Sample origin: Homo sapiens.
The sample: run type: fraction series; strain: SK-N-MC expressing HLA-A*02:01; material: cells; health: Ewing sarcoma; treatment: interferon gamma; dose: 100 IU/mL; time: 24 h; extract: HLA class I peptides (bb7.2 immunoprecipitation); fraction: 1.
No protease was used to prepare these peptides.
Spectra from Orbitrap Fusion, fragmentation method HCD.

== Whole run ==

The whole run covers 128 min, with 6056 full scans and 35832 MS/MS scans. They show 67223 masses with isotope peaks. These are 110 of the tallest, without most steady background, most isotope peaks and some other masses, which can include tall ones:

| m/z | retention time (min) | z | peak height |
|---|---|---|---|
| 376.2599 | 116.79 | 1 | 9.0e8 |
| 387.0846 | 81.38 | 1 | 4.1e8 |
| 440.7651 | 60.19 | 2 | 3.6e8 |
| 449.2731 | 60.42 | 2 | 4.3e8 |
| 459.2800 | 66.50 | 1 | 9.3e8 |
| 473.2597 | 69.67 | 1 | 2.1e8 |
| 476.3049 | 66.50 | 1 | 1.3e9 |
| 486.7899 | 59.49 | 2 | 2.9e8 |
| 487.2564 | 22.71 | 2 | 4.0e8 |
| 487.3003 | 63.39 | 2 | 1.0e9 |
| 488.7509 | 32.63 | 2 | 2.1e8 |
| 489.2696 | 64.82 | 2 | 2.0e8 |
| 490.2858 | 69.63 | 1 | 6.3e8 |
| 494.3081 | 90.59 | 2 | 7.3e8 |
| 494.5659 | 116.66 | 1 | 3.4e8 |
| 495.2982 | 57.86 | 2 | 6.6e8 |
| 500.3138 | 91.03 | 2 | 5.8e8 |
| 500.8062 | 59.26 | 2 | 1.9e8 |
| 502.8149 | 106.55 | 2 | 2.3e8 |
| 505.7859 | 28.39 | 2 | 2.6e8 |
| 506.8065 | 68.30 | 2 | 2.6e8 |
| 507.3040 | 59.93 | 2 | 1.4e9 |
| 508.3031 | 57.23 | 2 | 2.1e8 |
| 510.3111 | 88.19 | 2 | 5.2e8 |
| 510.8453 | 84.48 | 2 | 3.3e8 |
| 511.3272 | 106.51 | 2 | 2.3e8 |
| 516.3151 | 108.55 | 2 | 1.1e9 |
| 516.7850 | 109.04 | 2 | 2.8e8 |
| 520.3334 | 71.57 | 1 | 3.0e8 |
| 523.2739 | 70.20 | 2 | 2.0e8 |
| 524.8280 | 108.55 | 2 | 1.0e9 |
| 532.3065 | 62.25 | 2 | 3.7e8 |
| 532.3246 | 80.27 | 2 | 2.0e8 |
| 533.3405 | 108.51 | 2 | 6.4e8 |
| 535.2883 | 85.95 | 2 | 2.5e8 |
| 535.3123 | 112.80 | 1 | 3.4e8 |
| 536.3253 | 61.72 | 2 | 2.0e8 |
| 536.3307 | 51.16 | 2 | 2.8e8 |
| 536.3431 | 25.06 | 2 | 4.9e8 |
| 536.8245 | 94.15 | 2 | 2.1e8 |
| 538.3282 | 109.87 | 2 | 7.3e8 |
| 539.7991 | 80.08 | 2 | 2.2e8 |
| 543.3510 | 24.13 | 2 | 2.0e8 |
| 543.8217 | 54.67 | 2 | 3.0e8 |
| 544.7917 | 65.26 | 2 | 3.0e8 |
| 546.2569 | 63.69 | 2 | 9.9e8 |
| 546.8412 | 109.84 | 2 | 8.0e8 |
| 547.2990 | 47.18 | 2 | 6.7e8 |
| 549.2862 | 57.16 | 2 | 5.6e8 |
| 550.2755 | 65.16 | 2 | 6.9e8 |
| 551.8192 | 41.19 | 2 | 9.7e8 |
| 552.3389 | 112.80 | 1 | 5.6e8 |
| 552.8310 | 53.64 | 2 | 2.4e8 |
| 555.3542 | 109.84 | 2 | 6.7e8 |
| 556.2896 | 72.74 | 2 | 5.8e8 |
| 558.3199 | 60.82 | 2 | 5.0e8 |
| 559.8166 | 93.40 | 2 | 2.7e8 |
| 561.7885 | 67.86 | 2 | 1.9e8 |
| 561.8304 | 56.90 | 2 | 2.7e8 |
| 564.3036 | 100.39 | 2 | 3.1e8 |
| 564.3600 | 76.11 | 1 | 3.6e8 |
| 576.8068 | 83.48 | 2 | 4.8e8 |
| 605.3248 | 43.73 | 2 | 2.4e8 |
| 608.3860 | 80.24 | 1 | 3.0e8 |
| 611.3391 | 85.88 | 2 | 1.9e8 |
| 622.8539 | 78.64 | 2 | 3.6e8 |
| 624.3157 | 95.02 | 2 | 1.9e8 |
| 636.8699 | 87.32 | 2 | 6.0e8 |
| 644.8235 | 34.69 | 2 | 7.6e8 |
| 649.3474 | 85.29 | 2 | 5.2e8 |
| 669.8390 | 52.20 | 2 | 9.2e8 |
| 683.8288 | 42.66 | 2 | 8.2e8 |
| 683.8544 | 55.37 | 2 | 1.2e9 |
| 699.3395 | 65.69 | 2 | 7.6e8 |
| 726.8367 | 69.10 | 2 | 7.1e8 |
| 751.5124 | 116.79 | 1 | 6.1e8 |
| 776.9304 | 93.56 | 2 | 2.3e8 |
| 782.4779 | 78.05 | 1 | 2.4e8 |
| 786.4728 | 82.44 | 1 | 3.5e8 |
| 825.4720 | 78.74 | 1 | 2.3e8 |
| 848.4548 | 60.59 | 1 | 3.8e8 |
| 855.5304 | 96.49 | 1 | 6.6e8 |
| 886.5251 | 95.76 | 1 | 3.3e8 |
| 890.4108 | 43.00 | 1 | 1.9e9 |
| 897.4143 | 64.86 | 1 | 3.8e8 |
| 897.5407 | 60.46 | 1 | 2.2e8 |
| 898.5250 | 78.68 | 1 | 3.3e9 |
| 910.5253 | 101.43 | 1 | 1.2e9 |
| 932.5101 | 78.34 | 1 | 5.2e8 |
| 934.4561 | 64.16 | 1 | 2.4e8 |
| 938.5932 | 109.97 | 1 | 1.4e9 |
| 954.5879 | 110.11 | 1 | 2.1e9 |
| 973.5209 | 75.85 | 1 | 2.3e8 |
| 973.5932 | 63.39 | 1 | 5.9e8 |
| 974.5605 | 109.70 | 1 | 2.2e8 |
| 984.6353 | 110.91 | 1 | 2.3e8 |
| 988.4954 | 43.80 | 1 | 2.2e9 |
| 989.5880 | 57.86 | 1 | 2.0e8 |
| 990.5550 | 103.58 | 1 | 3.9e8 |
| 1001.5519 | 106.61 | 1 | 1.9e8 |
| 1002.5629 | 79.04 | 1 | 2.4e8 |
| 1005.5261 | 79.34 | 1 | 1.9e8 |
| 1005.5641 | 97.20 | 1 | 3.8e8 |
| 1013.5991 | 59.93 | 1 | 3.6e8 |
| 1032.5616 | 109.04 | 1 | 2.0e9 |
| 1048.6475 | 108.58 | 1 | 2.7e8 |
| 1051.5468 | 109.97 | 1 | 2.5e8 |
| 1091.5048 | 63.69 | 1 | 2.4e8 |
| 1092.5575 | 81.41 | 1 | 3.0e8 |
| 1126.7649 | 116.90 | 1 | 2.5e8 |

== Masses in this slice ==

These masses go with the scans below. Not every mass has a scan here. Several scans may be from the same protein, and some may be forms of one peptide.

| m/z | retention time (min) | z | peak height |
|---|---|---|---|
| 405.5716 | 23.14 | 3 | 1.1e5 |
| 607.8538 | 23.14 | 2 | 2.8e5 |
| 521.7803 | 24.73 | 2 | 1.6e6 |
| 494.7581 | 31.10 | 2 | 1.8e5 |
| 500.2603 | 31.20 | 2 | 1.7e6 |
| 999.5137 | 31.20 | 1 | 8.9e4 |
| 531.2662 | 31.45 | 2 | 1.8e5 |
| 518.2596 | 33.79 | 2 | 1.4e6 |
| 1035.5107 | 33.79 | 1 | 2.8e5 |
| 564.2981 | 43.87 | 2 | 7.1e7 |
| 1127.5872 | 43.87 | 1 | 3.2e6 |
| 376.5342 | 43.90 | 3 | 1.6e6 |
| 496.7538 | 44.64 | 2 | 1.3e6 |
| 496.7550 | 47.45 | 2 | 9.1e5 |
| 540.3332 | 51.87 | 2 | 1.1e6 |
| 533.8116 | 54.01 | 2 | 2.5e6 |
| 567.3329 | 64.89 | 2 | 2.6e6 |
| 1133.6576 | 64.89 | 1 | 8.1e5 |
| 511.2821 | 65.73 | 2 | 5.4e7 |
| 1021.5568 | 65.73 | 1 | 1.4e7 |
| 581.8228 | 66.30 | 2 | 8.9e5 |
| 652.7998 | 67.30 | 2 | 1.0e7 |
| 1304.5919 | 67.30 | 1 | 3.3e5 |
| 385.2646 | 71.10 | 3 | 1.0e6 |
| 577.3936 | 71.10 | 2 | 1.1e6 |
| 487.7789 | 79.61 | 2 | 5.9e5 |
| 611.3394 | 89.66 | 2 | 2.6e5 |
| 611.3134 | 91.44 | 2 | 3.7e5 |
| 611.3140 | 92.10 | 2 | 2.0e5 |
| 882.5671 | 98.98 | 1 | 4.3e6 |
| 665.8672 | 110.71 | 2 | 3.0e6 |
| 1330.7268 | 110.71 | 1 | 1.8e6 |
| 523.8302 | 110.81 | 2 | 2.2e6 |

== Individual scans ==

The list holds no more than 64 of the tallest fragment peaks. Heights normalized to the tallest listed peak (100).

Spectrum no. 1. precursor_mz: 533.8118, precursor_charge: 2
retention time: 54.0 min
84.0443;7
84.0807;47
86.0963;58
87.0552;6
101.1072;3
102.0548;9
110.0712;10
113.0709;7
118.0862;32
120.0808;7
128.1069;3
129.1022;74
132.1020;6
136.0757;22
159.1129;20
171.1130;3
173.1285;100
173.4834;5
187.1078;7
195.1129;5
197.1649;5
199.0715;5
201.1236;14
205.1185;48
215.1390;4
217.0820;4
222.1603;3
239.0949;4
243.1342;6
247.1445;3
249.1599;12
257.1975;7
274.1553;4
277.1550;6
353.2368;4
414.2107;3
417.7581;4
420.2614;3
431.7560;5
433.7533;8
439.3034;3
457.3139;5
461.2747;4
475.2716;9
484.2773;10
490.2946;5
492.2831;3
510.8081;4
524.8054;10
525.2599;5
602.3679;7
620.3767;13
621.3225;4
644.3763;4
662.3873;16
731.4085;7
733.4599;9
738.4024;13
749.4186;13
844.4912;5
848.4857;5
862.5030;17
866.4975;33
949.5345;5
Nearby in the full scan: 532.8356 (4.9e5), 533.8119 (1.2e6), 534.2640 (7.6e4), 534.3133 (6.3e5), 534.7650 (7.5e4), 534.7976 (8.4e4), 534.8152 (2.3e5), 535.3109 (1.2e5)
Fragment annotation: y1 +V (118.0862), y2 +S (205.1185), y6 (738.4024), y7 +K (866.4975), y7++ (433.7533), y8++ +L (490.2946), b2 +SL (201.1236), b4 +KK (457.3139), b5 +Y (620.3767), b6 +L (733.4599), b7 +E (862.5030), b7++ (431.7560), b8 +S (949.5345), b8++ (475.2716), y2-H2O (187.1078), y7-H2O (848.4857), b4-H2O (439.3034), b5-H2O (602.3679), b7-H2O (844.4912), a2 (173.1285), prec-H2O++ (524.8054), internal ES-H2O (199.0715), internal LE-CO (215.1390), internal ES (217.0820), internal LE (243.1342), internal YL-CO (249.1599), internal KK (257.1975), internal YL (277.1550), internal KKY (420.2614), imm E-H2O (84.0443), imm K-NH3 (84.0807), imm L/I (86.0963), imm K (101.1072), imm E (102.0548), imm Y (136.0757)
Possible identities:
- SLKKYLESV	99%
Source protein: Peroxisomal carnitine O-octanoyltransferase (CROT, Q9UKG9)

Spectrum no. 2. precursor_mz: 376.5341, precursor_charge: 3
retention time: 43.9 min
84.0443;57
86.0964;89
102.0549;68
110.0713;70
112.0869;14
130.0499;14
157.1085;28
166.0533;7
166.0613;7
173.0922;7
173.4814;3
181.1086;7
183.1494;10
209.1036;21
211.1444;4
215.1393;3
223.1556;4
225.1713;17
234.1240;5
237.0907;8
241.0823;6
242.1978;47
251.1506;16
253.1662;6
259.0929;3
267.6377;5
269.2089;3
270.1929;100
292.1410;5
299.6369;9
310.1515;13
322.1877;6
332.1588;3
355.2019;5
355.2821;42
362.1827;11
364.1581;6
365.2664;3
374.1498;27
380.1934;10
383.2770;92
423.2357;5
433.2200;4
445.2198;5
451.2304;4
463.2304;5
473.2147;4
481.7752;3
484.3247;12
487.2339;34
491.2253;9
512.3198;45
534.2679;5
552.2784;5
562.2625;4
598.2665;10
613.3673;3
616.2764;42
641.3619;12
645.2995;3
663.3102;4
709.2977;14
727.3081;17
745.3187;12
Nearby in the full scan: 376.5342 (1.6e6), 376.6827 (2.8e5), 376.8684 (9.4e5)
Fragment annotation: y1 +M[Oxidation] (166.0533), y2 +A (237.0907), y3 +H (374.1498), y4 +I (487.2339), y5 +E (616.2764), y6 +E (745.3187), b2 +RL (270.1929), b3 +L (383.2770), b4 +E (512.3198), b5 +E (641.3619), b8++ +IHA (481.7752), y2-CH4SO (173.0922), y3-CH4SO (310.1515), y4-CH4SO (423.2357), y5-CH4SO (552.2784), y5-H2O (598.2665), y5-H2O++ (299.6369), y6-H2O (727.3081), y6-H2O++ (364.1581), b2-NH3 (253.1662), b3-H2O (365.2664), a2 (242.1978), a3 (355.2821), a4 (484.3247), a5 (613.3673), prec-CH4SO+++ (355.2019), internal HA-CO (181.1086), internal HA (209.1036), internal IH-CO (223.1556), internal EE-H2O (241.0823), internal IH (251.1506), internal EE (259.0929), internal IHA (322.1877), internal EIH-H2O (362.1827), internal EIH (380.1934), internal EIHA (451.2304), imm E-H2O (84.0443), imm L/I (86.0964), imm E (102.0549), imm H (110.0713), imm R-NH3 (112.0869)
Possible identities:
- RLLEEIHAM[Oxidation]	99%
Source protein: Serum response factor-binding protein 1 (SRFBP1, Q8NEF9)

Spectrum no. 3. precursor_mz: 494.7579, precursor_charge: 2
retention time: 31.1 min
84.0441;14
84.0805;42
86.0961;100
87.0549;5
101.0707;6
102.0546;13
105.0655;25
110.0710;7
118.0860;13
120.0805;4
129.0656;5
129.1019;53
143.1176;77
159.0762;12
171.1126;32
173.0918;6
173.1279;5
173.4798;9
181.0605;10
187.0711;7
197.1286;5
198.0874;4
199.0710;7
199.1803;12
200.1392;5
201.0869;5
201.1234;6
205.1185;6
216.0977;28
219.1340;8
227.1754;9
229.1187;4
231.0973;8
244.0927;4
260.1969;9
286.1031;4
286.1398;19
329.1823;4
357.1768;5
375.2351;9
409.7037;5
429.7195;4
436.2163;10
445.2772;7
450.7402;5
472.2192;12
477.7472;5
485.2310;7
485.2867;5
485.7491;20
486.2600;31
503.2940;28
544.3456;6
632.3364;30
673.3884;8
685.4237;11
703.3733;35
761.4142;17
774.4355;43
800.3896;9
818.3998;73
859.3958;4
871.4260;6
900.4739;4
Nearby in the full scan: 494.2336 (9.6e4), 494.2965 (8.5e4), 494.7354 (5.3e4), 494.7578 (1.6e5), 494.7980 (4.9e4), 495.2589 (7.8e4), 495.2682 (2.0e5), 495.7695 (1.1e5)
Fragment annotation: y1 +V (118.0860), y2 +T (219.1340), y3 +R (375.2351), y4 +Q (503.2940), y5 +E (632.3364), y6 +A (703.3733), y7 +D (818.3998), y7++ (409.7037), b2 +GL (171.1126), b3 +D (286.1398), b4 +A (357.1768), b8 (871.4260), b8++ (436.2163), y2-H2O (201.1234), y4-H2O (485.2867), y7-H2O (800.3896), a2 (143.1176), a4 (329.1823), prec-H2O++ (485.7491), internal DA-CO (159.0762), internal AE-CO (173.0918), internal DA (187.0711), internal AE (201.0869), internal LD (229.1187), imm E-H2O (84.0441), imm L/I (86.0961), imm Q (101.0707), imm E (102.0546)
Possible identities:
- GLDAEQRTV	99%
Source protein: Cortexin-1 (CTXN1, P60606)

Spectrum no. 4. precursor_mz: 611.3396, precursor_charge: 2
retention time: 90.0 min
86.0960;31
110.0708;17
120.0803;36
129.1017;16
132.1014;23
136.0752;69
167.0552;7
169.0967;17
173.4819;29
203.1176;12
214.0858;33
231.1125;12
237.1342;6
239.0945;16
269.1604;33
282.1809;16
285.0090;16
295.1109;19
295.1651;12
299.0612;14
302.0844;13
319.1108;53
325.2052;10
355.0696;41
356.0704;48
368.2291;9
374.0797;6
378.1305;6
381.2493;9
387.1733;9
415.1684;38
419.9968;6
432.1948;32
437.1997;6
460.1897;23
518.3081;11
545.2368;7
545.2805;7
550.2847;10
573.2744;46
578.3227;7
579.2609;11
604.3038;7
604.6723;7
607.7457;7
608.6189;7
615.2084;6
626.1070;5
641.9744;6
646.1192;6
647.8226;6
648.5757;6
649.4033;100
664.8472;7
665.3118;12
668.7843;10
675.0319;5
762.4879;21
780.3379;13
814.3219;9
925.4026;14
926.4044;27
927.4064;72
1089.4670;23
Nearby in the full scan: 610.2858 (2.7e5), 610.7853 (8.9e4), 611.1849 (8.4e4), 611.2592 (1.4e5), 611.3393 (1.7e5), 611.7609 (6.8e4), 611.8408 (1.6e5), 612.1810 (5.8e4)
Fragment annotation: no ion series assigned
Possible identities: no reliable match

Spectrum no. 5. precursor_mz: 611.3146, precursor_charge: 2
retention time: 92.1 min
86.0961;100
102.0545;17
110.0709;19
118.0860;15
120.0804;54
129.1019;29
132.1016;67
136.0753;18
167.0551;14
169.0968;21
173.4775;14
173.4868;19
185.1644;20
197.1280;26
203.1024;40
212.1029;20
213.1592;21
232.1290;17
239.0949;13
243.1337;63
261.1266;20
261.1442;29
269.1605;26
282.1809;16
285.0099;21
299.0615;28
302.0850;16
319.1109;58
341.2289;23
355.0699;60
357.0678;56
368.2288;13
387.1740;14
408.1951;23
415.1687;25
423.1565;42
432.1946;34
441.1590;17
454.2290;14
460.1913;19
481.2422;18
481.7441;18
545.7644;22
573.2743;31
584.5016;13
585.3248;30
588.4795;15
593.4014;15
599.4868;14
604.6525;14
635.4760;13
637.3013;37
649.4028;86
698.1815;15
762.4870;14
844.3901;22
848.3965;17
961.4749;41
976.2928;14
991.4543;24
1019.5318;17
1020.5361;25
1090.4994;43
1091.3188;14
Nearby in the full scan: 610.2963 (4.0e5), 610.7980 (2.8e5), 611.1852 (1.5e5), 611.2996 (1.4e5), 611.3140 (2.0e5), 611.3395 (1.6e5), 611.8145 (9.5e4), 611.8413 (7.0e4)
Fragment annotation: y1 +L (132.1016), y2 +E (261.1442), y5 +PNI (585.3248), b2 +M[Oxidation]L (261.1266), b3 +F (408.1951), b5 +TQ (637.3013), b7 +PN (848.3965), b8 +I (961.4749), y2-H2O (243.1337), b2-CH4SO (197.1280), internal PNIE (454.2290), imm L/I (86.0961), imm E (102.0545), imm F (120.0804)
Possible identities:
- M[Oxidation]LFTQPNIEL	99%
Source protein: Osteoclast-stimulating factor 1 (OSTF1, Q92882)

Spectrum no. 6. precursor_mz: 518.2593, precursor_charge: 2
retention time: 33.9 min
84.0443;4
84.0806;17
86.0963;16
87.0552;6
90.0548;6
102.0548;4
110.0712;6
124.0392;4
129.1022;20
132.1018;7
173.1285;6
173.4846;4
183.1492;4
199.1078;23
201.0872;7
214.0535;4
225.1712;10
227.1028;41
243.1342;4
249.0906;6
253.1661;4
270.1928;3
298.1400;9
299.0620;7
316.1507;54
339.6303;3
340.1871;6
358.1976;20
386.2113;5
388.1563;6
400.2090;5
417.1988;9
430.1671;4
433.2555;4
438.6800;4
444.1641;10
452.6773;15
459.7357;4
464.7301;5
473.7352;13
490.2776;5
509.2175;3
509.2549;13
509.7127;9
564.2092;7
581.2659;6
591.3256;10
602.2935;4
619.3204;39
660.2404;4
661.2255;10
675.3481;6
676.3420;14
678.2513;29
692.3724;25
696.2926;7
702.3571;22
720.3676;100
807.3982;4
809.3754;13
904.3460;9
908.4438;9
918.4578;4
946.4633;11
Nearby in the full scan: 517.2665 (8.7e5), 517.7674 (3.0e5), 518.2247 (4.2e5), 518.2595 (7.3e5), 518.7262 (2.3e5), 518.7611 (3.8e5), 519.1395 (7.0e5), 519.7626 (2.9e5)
Fragment annotation: y1 +A (90.0548), y3 +PE (316.1507), y4 +T (417.1988), b2 +RI (270.1928), b3 +Y (433.2555), b4 +G (490.2776), b5 +E (619.3204), b6 +T (720.3676), b8 +PE (946.4633), b8++ (473.7352), y2-H2O (201.0872), y3-H2O (298.1400), b2-NH3 (253.1661), b5-NH3 (602.2935), b6-H2O (702.3571), b7-H2O++ (400.2090), b8-H2O++ (464.7301), a5 (591.3256), a6 (692.3724), prec-H2O++ (509.2549), internal TP (199.1078), internal PE (227.1028), imm E-H2O (84.0443), imm L/I (86.0963), imm E (102.0548)
Possible identities:
- RIYGETPEA	99%
Source protein: RNA-binding protein FXR2 (FXR2, P51116)
Probably mixed in: TM[Oxidation]SNNNPEL, charge 2, m/z 518.23; its peaks: y1 (132.1018), b2 (249.0906), y3 (358.1976), b5 (564.2092), b6 (678.2513), b8 (904.3460)

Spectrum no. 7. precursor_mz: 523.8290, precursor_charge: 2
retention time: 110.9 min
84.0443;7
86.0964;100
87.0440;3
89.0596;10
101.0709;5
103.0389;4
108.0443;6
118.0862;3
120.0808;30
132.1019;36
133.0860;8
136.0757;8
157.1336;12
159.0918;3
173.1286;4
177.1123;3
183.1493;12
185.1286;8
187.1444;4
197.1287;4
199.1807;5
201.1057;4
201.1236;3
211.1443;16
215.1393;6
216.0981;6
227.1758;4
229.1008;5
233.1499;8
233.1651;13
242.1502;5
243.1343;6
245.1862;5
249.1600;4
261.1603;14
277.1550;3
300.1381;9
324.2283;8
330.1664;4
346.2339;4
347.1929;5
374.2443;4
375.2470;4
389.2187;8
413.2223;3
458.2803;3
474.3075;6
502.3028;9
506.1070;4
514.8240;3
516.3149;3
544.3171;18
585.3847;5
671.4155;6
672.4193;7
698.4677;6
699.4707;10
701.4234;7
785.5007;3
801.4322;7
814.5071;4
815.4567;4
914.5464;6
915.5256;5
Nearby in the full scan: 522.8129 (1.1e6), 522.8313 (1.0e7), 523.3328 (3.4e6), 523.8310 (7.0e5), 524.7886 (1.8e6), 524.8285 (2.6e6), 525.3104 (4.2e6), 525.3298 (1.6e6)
Fragment annotation: y1 +L (132.1019), y2 +T (233.1499), y3 +L (346.2339), b2 +YL (277.1550), b6 (701.4234), b7 +L (814.5071), y2-H2O (215.1393), a2 (249.1600), prec-H2O++ (514.8240), internal PLI (324.2283), imm L/I (86.0964), imm Y (136.0757)
Possible identities:
- YLTPLILTL	45%
- YIILPTITI	15%
- something unlisted	40%
More than one sequence is compatible with the scan.
Source protein: Transmembrane protein 161A (TMEM161A, Q9NX61), if the peptide is right

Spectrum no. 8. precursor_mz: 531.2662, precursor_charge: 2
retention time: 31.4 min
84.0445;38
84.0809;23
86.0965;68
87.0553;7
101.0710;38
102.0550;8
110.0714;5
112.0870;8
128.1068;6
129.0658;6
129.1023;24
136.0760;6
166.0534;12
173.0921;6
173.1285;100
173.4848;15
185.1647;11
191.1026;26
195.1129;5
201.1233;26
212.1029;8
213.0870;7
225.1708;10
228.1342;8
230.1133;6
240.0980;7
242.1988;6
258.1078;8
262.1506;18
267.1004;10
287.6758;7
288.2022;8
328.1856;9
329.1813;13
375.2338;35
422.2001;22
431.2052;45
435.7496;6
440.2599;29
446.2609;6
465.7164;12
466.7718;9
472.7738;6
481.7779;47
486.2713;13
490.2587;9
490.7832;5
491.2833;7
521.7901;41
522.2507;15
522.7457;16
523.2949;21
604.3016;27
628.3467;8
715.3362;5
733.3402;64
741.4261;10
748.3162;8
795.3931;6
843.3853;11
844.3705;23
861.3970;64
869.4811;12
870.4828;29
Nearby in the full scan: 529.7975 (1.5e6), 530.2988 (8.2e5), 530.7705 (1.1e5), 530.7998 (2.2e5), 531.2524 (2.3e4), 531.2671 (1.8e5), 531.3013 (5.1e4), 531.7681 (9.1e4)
Fragment annotation: y2 +RL (288.2022), y3 +S (375.2338), y4 +D (490.2587), y5 +N (604.3016), y6 +E (733.3402), y7 +Q (861.3970), y7++ (431.2052), b2 +SL (201.1233), b3 +Q (329.1813), b8++ (465.7164), y6-H2O (715.3362), y7-H2O (843.3853), y7-NH3 (844.3705), y7-H2O++ (422.2001), a2 (173.1285), prec-H2O++ (522.2507), prec-NH3++ (522.7457), internal QE-CO (230.1133), internal QE-H2O (240.0980), internal QE (258.1078), imm E-H2O (84.0445), imm L/I (86.0965), imm N (87.0553), imm Q (101.0710), imm E (102.0550), imm R-NH3 (112.0870)
Possible identities:
- SLQENDSRL	99%
Source protein: Myomegalin (PDE4DIP, Q5VU43)

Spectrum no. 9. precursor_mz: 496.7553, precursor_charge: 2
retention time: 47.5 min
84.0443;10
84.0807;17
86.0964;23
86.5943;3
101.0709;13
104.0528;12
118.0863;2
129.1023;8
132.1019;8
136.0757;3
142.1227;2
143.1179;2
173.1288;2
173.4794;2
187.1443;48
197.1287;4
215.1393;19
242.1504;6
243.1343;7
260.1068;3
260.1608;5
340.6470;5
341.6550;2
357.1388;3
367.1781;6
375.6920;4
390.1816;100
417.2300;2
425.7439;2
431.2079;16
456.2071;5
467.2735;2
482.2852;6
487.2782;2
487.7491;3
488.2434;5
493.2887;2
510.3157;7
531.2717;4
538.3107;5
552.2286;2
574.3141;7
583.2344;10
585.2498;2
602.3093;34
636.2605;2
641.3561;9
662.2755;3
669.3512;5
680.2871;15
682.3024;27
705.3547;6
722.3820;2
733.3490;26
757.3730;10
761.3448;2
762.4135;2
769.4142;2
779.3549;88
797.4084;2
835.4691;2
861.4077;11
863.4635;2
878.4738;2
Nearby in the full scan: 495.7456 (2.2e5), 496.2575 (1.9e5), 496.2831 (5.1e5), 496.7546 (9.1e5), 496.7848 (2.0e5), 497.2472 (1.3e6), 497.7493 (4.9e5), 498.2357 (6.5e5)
Fragment annotation: y1 +L (132.1019), y2 +Q (260.1608), b3 +RLM[Oxidation] (417.2300), b5 +GG (531.2717), b6 +A (602.3093), b7 +M (733.3490), b7++ (367.1781), b8 +Q (861.4077), b8++ (431.2079), y2-H2O (242.1504), y2-NH3 (243.1343), b5-CH4SO (467.2735), b6-CH4SO (538.3107), b7-CH4SO (669.3512), b8-CH4SO (797.4084), a6 (574.3141), a7 (705.3547), prec-H2O++ (487.7491), prec-NH3++ (488.2434), internal GAM (260.1068), imm Q-NH3 (84.0443), imm L/I (86.0964), imm Q (101.0709), imm M (104.0528)
Possible identities:
- RLM[Oxidation]GGAMQL	99%
Source protein: Bridge-like lipid transfer protein family member 3A (BLTP3A, Q6BDS2)

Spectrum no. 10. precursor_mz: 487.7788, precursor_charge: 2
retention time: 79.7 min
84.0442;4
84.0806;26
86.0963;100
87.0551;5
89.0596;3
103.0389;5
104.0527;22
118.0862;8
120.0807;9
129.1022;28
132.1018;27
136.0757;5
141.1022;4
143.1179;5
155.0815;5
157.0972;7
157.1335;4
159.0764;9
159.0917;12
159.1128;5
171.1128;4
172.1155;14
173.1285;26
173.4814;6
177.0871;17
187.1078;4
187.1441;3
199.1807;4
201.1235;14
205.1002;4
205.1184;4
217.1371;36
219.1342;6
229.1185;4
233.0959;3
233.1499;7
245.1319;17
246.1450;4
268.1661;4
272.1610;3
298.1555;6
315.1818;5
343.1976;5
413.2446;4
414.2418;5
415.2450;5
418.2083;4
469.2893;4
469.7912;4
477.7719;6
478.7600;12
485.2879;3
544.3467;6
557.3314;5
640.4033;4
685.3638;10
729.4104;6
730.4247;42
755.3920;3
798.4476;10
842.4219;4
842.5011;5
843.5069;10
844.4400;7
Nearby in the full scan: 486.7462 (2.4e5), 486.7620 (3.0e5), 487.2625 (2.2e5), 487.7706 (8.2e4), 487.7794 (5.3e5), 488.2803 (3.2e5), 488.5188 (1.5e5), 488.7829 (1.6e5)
Fragment annotation: y1 +L (132.1018), y2 +N (246.1450), y5 +KGI (544.3467), y6 +W (730.4247), y7 +L (843.5069), b2 +ML (245.1319), b6 (729.4104), y2-NH3 (229.1185), a2 (217.1371), internal GI-CO (143.1179), internal GI (171.1128), internal WK (315.1818), internal LWKG (485.2879), imm K-NH3 (84.0806), imm L/I (86.0963), imm N (87.0551), imm M (104.0527), imm W (159.0917)
Possible identities:
- MLWKGINL	98%
Source protein: Rhomboid-related protein 4 (RHBDD1, Q8TEB9)

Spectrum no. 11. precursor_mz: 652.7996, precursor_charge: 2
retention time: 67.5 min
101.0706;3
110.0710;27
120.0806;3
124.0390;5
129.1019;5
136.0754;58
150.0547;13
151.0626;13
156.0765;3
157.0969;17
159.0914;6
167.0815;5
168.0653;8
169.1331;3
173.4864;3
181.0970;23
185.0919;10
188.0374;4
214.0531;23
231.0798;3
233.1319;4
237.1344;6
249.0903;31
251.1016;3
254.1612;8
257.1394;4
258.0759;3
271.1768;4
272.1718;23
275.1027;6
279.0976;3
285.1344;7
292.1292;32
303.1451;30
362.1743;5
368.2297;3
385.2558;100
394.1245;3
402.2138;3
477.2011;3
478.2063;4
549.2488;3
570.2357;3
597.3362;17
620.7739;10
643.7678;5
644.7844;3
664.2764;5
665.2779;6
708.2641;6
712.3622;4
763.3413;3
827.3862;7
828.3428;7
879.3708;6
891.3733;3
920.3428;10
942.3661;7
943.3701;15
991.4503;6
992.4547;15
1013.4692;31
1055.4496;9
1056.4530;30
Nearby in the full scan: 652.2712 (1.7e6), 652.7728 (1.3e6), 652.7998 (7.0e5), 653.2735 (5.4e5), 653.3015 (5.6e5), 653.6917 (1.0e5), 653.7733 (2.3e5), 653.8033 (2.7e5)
Fragment annotation: y3 +PRL (385.2558), y5 +PD (597.3362), y6 +D (712.3622), y7 +D (827.3862), y8 +W (1013.4692), b2 +YQ (292.1292), b3 +W (478.2063), b5 +DD (708.2641), b7 +PD (920.3428), y2-NH3 (271.1768), y3-NH3 (368.2297), b2-NH3 (275.1027), imm Q (101.0706), imm Y (136.0754), imm W (159.0914)
Possible identities:
- YQWDDPDPRL	99%
Source protein: Fatty acid synthase (FASN, P49327)

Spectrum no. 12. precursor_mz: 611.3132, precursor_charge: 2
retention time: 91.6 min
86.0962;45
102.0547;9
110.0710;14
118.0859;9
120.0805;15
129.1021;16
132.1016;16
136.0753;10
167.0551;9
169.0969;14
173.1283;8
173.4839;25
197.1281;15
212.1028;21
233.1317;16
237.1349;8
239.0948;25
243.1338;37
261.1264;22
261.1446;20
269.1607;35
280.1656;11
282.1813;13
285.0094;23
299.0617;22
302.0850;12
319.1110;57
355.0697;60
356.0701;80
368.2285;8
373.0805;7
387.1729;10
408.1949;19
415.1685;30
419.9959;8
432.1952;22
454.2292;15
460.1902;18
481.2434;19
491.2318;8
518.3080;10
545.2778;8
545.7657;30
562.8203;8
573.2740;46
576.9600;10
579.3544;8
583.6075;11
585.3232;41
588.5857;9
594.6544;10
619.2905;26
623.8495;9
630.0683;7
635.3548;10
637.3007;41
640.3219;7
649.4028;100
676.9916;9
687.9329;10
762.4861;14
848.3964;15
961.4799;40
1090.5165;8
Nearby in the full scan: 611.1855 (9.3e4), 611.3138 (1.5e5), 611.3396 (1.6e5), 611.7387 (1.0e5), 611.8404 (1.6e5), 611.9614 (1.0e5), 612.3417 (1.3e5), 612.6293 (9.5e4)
The same precursor as scan 5. Shared peaks include scan 5's b2, b3, b5, b7, b8, y1, y2 and y5.
Fragment annotation: y1 +L (132.1016), y2 +E (261.1446), y5 +PNI (585.3232), b2 +M[Oxidation]L (261.1264), b3 +F (408.1949), b5 +TQ (637.3007), b7 +PN (848.3964), b8 +I (961.4799), b9 +E (1090.5165), y2-H2O (243.1338), b2-CH4SO (197.1281), b4-H2O (491.2318), b5-H2O (619.2905), a2 (233.1317), internal PNIE (454.2292), imm L/I (86.0962), imm E (102.0547), imm F (120.0805)
Possible identities:
- M[Oxidation]LFTQPNIEL	99%
Source protein: Osteoclast-stimulating factor 1 (OSTF1, Q92882)

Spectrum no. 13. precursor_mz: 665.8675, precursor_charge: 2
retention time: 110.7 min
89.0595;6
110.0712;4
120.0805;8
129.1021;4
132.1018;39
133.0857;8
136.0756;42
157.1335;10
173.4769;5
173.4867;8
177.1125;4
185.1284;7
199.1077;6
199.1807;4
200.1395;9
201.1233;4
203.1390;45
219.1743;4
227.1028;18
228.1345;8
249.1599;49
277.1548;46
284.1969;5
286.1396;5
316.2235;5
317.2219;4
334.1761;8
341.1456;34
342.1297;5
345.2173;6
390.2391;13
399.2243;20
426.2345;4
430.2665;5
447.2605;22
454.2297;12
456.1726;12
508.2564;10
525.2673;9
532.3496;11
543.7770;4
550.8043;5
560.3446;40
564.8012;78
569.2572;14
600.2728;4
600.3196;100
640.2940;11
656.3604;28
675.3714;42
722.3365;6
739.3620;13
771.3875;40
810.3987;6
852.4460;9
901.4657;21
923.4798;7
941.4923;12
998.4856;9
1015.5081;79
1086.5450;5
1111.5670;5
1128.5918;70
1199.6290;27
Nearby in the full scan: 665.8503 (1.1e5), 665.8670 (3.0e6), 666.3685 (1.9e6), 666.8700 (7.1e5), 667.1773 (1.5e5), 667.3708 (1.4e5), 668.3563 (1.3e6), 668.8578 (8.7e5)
Fragment annotation: y1 +L (132.1018), y2 +A (203.1390), y3 +L (316.2235), y4 +N (430.2665), y6 +PE (656.3604), y7 +D (771.3875), y9 +GL (941.4923), b2 +YL (277.1548), b3 +I (390.2391), b4 +G (447.2605), b5 +L (560.3446), b6 +D (675.3714), b8 +PE (901.4657), b9 +N (1015.5081), b10 +L (1128.5918), b11 +A (1199.6290), y2-H2O (185.1284), y9-H2O (923.4798), b9-NH3 (998.4856), b10-NH3 (1111.5670), a2 (249.1599), a5 (532.3496), internal PE-CO (199.1077), internal NL-CO (200.1395), internal PE (227.1028), internal NL (228.1345), internal LIG (284.1969), internal GLD (286.1396), internal PEN (341.1456), internal DPE (342.1297), internal IGLD (399.2243), internal PENL (454.2297), internal DPEN (456.1726), internal PENLA (525.2673), imm Y (136.0756)
Possible identities:
- YLIGLDPENLAL	99%
Source protein: Peroxisomal carnitine O-octanoyltransferase (CROT, Q9UKG9)

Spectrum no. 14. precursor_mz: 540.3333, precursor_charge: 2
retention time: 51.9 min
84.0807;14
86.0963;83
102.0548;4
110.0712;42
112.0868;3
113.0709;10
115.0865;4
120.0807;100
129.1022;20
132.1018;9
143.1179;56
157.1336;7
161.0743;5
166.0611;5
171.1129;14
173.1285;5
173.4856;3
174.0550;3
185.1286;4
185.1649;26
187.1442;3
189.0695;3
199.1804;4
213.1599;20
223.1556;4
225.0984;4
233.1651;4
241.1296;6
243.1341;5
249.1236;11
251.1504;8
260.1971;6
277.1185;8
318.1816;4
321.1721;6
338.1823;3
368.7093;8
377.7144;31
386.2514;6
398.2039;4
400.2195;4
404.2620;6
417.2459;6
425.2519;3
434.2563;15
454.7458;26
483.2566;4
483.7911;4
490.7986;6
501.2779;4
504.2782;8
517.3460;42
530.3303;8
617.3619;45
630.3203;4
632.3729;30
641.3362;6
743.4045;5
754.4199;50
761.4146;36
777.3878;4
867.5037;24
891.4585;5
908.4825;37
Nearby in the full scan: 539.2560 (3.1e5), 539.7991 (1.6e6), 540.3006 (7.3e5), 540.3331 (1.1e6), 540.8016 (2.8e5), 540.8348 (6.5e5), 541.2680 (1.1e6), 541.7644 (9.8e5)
Fragment annotation: y1 +I (132.1018), y3 +RE (417.2459), y4 +I (530.3303), y5 +S (617.3619), y6 +H (754.4199), y6++ (377.7144), y7 +I (867.5037), y7++ (434.2563), y8++ +L (490.7986), b2 +VL (213.1599), y2-H2O (243.1341), y3-NH3 (400.2195), y6-H2O++ (368.7093), y7-H2O++ (425.2519), a2 (185.1649), internal IH-CO (223.1556), internal HS (225.0984), internal IH (251.1504), internal IHS (338.1823), imm L/I (86.0963), imm E (102.0548), imm H (110.0712), imm R-NH3 (112.0868)
Possible identities:
- VLIHSIREI	99%
Source protein: Diacylglycerol kinase delta (DGKD, Q16760)

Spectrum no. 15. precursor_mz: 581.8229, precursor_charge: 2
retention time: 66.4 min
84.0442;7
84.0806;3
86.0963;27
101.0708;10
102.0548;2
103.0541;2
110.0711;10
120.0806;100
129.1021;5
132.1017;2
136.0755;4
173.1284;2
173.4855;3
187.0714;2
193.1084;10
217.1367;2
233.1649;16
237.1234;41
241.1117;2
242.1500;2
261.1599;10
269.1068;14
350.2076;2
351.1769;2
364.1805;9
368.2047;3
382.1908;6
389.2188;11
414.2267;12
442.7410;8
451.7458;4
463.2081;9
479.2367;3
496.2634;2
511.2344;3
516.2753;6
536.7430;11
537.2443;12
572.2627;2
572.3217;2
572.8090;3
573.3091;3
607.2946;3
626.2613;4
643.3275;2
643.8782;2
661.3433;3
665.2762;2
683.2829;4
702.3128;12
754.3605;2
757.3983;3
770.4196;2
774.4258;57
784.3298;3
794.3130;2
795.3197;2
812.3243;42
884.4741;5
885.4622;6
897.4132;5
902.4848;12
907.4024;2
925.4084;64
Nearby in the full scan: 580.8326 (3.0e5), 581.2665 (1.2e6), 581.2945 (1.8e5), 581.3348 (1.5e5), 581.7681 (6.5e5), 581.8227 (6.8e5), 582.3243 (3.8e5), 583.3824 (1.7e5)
Fragment annotation: y1 +L (132.1017), y6 (774.4258), y7 +Q (902.4848), y7++ (451.7458), b2 +FL (261.1599), b3 +Q (389.2188), b7 (884.4741), b7++ (442.7410), b8++ +F (516.2753), y6-NH3 (757.3983), y7-NH3 (885.4622), a2 (233.1649), prec-NH3++ (573.3091), internal LQ (242.1500), internal PNR (368.2047), internal QPNR (496.2634), internal PNRQF (643.3275), imm Q-NH3 (84.0442), imm L/I (86.0963), imm Q (101.0708), imm F (120.0806)
Possible identities:
- FLQPNRQFL	99%
Source protein: 2'-5'-oligoadenylate synthase 3 (OAS3, Q9Y6K5)
Probably mixed in: HMIEDGEIFA, charge 2, m/z 581.27; its peaks: y2 (237.1234), b2 (269.1068), y3 (350.2076), b3 (382.1908), b4 (511.2344), b5 (626.2613), b6 (683.2829), b7 (812.3243), b8 (925.4084)

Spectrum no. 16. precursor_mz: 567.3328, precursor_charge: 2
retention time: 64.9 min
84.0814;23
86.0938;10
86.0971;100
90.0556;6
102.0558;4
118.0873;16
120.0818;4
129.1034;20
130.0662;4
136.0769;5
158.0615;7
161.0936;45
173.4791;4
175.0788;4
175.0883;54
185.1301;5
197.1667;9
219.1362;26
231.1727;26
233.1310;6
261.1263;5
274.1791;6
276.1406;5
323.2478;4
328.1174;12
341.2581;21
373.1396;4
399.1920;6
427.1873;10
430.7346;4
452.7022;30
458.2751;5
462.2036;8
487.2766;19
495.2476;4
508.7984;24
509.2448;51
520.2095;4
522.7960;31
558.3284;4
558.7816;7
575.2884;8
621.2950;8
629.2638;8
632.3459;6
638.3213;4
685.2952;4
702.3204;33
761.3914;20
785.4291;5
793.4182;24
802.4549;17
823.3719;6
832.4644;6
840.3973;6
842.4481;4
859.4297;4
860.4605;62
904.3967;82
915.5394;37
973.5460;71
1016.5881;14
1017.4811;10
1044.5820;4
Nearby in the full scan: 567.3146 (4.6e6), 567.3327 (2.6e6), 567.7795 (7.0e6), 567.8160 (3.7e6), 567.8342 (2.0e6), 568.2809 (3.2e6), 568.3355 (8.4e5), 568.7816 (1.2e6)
Fragment annotation: y1 +V (118.0873), y2 +T (219.1362), y7 (793.4182), b3 +KVL (341.2581), b7 (802.4549), b8 +I (915.5394), b8++ (458.2751), b9 +T (1016.5881), b9++ (508.7984), b3-H2O (323.2478), b7-NH3 (785.4291), prec-H2O++ (558.3284), internal PYSN (462.2036), internal PYSNI (575.2884), imm K-NH3 (84.0814), imm L/I (86.0971), imm Y (136.0769)
Possible identities:
- KVLPYSNITV	90%
Source protein: Msx2-interacting protein (SPEN, Q96T58)

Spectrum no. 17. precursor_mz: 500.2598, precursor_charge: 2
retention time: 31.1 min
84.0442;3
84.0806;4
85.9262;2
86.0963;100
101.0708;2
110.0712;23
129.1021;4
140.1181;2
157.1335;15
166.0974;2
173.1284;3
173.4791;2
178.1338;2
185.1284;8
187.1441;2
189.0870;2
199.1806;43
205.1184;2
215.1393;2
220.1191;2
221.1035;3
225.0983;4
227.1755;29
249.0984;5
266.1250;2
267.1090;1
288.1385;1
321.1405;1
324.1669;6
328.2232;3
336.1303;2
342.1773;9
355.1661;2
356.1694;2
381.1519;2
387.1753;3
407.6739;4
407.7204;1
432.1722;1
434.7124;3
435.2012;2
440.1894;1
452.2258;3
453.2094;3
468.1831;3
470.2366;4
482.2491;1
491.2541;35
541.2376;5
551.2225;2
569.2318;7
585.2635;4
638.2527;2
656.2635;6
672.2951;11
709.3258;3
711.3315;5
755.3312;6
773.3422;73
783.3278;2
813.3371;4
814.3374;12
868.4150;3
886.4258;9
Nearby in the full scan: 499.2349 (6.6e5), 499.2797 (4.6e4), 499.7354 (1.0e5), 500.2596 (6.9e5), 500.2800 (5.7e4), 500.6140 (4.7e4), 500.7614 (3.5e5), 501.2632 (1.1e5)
Fragment annotation: y2 +SV (205.1184), y3 +H (342.1773), y4 +Q (470.2366), y5 +D (585.2635), y6 +S (672.2951), y7 +T (773.3422), y7++ (387.1753), y8 +L (886.4258), b2 +IL (227.1755), b3 +T (328.2232), y3-H2O (324.1669), y4-H2O (452.2258), y4-NH3 (453.2094), y7-H2O (755.3312), y8-H2O (868.4150), y8-H2O++ (434.7124), y8-NH3++ (435.2012), a2 (199.1806), prec-H2O++ (491.2541), internal LT-CO (187.1441), internal TS (189.0870), internal LT (215.1393), internal HS (225.0983), internal QH (266.1250), internal DQH (381.1519), internal TSDQ (432.1722), internal SDQH (468.1831), imm Q-NH3 (84.0442), imm L/I (86.0963), imm Q (101.0708), imm H (110.0712)
Possible identities:
- ILTSDQHSV	99%
Source protein: Diacylglycerol kinase delta (DGKD, Q16760)

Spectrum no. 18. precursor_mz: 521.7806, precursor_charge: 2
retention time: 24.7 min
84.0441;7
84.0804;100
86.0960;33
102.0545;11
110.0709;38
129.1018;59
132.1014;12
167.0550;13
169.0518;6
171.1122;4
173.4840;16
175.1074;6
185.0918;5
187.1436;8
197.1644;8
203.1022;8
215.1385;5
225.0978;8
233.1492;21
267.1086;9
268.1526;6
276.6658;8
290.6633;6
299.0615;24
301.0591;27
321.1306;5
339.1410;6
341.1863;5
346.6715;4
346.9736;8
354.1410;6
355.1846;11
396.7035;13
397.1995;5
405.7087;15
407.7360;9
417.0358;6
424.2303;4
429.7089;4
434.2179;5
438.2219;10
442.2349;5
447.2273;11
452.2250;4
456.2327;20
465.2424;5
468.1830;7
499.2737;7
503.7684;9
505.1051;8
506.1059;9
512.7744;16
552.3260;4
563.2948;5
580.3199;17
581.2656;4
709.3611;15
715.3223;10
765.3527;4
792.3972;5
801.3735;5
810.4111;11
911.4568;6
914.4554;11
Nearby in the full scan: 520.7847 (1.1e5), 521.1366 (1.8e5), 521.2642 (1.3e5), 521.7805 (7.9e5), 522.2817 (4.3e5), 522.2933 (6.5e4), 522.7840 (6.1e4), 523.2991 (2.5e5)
Fragment annotation: y1 +I (132.1014), y2 +T (233.1492), y7 (801.3735), y8 +L (914.4554), b5 (580.3199), b5++ (290.6633), b6 +E (709.3611), b6++ (355.1846), b7 +T (810.4111), b7++ (405.7087), b8 +T (911.4568), b8++ (456.2327), y2-H2O (215.1385), b5-NH3 (563.2948), b6-NH3++ (346.6715), b7-H2O (792.3972), b7-H2O++ (396.7035), b7-NH3++ (397.1995), b8-H2O++ (447.2273), a5 (552.3260), prec-H2O++ (512.7744), internal NSH-H2O (321.1306), internal NSH (339.1410), internal SHE (354.1410), internal LNSH (452.2250), internal NSHE (468.1830), imm E-H2O (84.0441), imm K-NH3 (84.0804), imm L/I (86.0960), imm E (102.0545), imm H (110.0709)
Possible identities:
- KLNSHETTI	99%
Source protein: Myomegalin (PDE4DIP, Q5VU43)

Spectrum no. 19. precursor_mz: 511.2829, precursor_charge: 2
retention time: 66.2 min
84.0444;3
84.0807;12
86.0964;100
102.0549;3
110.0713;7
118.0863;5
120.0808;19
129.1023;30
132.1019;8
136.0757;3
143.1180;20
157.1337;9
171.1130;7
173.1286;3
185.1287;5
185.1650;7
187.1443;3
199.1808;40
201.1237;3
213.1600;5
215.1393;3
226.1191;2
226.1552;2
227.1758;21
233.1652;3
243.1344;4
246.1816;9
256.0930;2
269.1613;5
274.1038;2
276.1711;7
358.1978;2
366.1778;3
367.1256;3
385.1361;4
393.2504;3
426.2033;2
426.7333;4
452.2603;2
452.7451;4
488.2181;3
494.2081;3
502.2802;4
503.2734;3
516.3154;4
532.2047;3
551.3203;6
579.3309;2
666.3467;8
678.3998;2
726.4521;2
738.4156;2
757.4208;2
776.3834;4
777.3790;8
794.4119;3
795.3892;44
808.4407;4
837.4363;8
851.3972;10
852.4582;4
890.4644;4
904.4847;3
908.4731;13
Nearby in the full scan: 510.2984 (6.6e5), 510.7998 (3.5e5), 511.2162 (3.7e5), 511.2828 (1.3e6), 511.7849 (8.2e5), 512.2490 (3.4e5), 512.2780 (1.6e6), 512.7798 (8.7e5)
Fragment annotation: y1 +V (118.0863), y2 +K (246.1816), y3 +F (393.2504), y5 +GT (551.3203), y6 +D (666.3467), y7 +E (795.3892), y8 +L (908.4731), b2 +LL (227.1758), b7 (776.3834), b8 +K (904.4847), b8++ (452.7451), y7-H2O (777.3790), y8-H2O (890.4644), a2 (199.1808), prec-H2O++ (502.2802), internal LE-CO (215.1393), internal LE (243.1344), internal DGT-H2O (256.0930), internal DGT (274.1038), internal FK (276.1711), imm E-H2O (84.0444), imm K-NH3 (84.0807), imm L/I (86.0964), imm E (102.0549), imm F (120.0808)
Possible identities:
- LLEDGTFKV	99%
Source protein: NmrA-like family domain-containing protein 1 (NMRAL1, Q9HBL8)

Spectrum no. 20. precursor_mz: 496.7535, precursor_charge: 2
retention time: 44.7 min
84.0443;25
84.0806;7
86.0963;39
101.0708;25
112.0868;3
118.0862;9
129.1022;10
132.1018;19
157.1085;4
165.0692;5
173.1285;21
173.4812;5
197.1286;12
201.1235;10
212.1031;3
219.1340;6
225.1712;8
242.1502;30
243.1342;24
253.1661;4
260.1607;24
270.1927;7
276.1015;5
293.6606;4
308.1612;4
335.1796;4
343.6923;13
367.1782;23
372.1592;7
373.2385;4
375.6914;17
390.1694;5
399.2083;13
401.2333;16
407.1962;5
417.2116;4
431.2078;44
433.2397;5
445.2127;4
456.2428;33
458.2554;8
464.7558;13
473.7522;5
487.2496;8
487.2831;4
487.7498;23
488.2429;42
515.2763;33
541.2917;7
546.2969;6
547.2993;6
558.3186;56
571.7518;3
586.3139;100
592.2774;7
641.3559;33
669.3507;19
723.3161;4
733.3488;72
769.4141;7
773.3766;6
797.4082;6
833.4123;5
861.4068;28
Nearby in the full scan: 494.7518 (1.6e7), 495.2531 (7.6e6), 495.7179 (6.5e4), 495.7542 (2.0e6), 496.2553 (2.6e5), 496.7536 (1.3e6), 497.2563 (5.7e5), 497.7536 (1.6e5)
The same precursor as scan 9, but 3 min earlier. A modification may sit on another residue here, which would move the fragments between the two sites. The peaks in common include scan 9's b7, b7++, b8, b8++, y1 and y2.
Fragment annotation: y1 +L (132.1018), y2 +Q (260.1607), y3 +M[Oxidation] (407.1962), y6 +GGA (592.2774), y7 +M (723.3161), b2 +RL (270.1927), b3 +M (401.2333), b4 +G (458.2554), b5 +G (515.2763), b6 +A (586.3139), b6++ (293.6606), b7 +M[Oxidation] (733.3488), b7++ (367.1782), b8 +Q (861.4068), b8++ (431.2078), y2-H2O (242.1502), y2-NH3 (243.1342), y3-NH3 (390.1694), b2-NH3 (253.1661), b7-CH4SO (669.3507), b8-CH4SO (797.4082), a3 (373.2385), a5 (487.2831), a6 (558.3186), a8 (833.4123), prec-CH4SO++ (464.7558), prec-H2O++ (487.7498), prec-NH3++ (488.2429), internal M[Oxidation]Q (276.1015), imm Q-NH3 (84.0443), imm L/I (86.0963), imm Q (101.0708), imm R-NH3 (112.0868)
Possible identities:
- RLMGGAM[Oxidation]QL	99%
Source protein: Bridge-like lipid transfer protein family member 3A (BLTP3A, Q6BDS2)

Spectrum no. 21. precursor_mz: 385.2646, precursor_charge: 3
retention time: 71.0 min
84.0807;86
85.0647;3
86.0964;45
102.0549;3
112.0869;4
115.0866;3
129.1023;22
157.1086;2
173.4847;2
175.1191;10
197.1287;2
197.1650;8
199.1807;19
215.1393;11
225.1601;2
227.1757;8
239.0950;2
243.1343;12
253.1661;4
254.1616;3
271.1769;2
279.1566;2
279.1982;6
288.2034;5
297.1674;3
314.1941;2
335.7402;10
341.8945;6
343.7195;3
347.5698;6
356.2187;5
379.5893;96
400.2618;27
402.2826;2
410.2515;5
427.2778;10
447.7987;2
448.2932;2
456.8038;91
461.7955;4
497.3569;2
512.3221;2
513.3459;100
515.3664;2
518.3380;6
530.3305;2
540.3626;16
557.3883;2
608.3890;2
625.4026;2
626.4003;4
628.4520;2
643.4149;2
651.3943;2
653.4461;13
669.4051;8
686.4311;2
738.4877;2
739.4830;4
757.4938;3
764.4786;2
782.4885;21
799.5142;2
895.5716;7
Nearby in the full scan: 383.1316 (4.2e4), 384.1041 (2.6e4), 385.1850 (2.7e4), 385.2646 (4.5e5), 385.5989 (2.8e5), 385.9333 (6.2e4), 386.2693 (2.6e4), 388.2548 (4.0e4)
Fragment annotation: y2 +RL (288.2034), y4 +IR (557.3883), y4++ (279.1982), y5++ +L (335.7402), y6 +E (799.5142), y6++ (400.2618), y7++ +L (456.8038), y8++ +L (513.3459), y2-NH3 (271.1769), y3-NH3 (427.2778), y4-NH3 (540.3626), y5-NH3 (653.4461), y6-NH3 (782.4885), y7-NH3 (895.5716), y7-H2O++ (447.7987), y7-NH3++ (448.2932), b2-NH3 (225.1601), prec-NH3+++ (379.5893), internal LL-CO (199.1807), internal LE-CO (215.1393), internal LL (227.1757), internal LE (243.1343), internal LLE (356.2187), internal ELIR (512.3221), imm K-NH3 (84.0807), imm L/I (86.0964), imm E (102.0549), imm R-NH3 (112.0869)
Possible identities:
- KLLELIRRL	99%
Source protein: Ubiquitin carboxyl-terminal hydrolase 9X (USP9X, Q93008) (or a close relative)

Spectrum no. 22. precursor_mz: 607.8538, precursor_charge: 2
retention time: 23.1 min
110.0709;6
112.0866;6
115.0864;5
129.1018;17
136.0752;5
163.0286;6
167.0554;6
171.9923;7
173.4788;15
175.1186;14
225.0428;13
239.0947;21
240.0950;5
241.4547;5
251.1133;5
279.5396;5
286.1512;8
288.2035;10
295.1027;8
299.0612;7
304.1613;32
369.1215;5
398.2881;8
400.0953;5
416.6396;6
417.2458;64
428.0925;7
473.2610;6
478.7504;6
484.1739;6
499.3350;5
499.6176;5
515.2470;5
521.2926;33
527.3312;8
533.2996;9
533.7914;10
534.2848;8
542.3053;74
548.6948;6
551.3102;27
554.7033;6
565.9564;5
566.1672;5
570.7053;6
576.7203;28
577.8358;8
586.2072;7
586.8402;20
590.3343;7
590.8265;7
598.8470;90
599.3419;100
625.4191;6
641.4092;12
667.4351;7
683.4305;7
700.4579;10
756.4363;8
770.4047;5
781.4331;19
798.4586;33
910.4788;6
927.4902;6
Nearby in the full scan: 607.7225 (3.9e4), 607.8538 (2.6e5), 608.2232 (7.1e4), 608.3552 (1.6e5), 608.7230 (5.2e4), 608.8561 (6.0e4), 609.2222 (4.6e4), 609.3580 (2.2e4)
Fragment annotation: y2 +RL (288.2035), y3 +E (417.2458), b3 +KLR (398.2881), b4 +E (527.3312), b5 +R (683.4305), b6 +D (798.4586), b8++ +ER (542.3053), y4-NH3 (515.2470), y7-NH3++ (478.7504), b6-NH3 (781.4331), b7-NH3 (910.4788), b8-H2O++ (533.2996), b8-NH3++ (533.7914), a4 (499.3350), prec-H2O++ (598.8470), prec-NH3++ (599.3419), internal RE (286.1512), imm R-NH3 (112.0866)
Possible identities:
- KLRERDERL	99%
Source protein: Msx2-interacting protein (SPEN, Q96T58)

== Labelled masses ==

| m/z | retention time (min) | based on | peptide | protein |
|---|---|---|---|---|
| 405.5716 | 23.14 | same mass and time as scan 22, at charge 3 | KLRERDERL | SPEN |
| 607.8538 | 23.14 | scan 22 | KLRERDERL | SPEN |
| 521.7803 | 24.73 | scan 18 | KLNSHETTI | PDE4DIP |
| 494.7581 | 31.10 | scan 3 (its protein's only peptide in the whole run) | GLDAEQRTV | CTXN1 (rests on one peptide) |
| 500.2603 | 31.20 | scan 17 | ILTSDQHSV | DGKD |
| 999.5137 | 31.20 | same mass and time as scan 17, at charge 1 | ILTSDQHSV | DGKD |
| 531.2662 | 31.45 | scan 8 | SLQENDSRL | PDE4DIP |
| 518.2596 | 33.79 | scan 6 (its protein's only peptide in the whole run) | RIYGETPEA | FXR2 (rests on one peptide) |
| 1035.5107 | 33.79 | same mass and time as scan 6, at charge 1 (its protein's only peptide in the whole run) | RIYGETPEA | FXR2 (rests on one peptide) |
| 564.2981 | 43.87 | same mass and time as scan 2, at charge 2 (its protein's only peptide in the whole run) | RLLEEIHAM[Oxidation] | SRFBP1 (rests on one peptide) |
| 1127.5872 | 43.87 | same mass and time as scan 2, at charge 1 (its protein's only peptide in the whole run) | RLLEEIHAM[Oxidation] | SRFBP1 (rests on one peptide) |
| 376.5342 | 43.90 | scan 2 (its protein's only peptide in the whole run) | RLLEEIHAM[Oxidation] | SRFBP1 (rests on one peptide) |
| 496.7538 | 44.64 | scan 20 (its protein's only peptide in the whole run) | RLMGGAM[Oxidation]QL | BLTP3A (rests on one peptide) |
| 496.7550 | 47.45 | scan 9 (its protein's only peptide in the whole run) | RLM[Oxidation]GGAMQL | BLTP3A (rests on one peptide) |
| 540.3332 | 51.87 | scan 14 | VLIHSIREI | DGKD |
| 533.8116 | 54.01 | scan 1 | SLKKYLESV | CROT |
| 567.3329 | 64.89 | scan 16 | KVLPYSNITV | SPEN |
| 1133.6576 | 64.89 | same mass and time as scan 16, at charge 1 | KVLPYSNITV | SPEN |
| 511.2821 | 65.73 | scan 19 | LLEDGTFKV | NMRAL1 |
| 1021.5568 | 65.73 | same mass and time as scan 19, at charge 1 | LLEDGTFKV | NMRAL1 |
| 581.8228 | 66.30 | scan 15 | FLQPNRQFL | OAS3 |
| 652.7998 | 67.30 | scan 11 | YQWDDPDPRL | FASN |
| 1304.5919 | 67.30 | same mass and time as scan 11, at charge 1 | YQWDDPDPRL | FASN |
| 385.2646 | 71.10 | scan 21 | KLLELIRRL | USP9X (or a close relative) |
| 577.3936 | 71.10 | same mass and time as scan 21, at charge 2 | KLLELIRRL | USP9X (or a close relative) |
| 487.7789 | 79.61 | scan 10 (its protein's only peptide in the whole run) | MLWKGINL | RHBDD1 (rests on one peptide) |
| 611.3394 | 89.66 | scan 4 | unlabelled | - |
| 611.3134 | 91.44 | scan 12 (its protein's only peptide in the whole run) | M[Oxidation]LFTQPNIEL | OSTF1 (rests on one peptide) |
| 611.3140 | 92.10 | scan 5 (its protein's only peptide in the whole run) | M[Oxidation]LFTQPNIEL | OSTF1 (rests on one peptide) |
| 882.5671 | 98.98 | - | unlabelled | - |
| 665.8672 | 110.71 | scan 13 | YLIGLDPENLAL | CROT |
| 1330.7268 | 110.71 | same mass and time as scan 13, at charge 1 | YLIGLDPENLAL | CROT |
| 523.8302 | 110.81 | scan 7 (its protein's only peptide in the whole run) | YLTPLILTL (only a guess) | TMEM161A, if the peptide is right (rests on one peptide) |

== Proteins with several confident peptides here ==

- Scans 1 and 13: 2 peptides of Peroxisomal carnitine O-octanoyltransferase (CROT, Q9UKG9). These scans cover residues 31-39 and 254-265 of its 612 residues.
- Scans 8 and 18: 2 peptides of Myomegalin (PDE4DIP, Q5VU43). These scans cover residues 223-231 and 1980-1988 of its 2346 residues.
- Scans 14 and 17: 2 peptides of Diacylglycerol kinase delta (DGKD, Q16760). These scans cover residues 491-499 and 990-998 of its 1214 residues.
- Scans 16 and 22: 2 peptides of Msx2-interacting protein (SPEN, Q96T58). These scans cover residues 1293-1302 and 1414-1422 of its 3664 residues.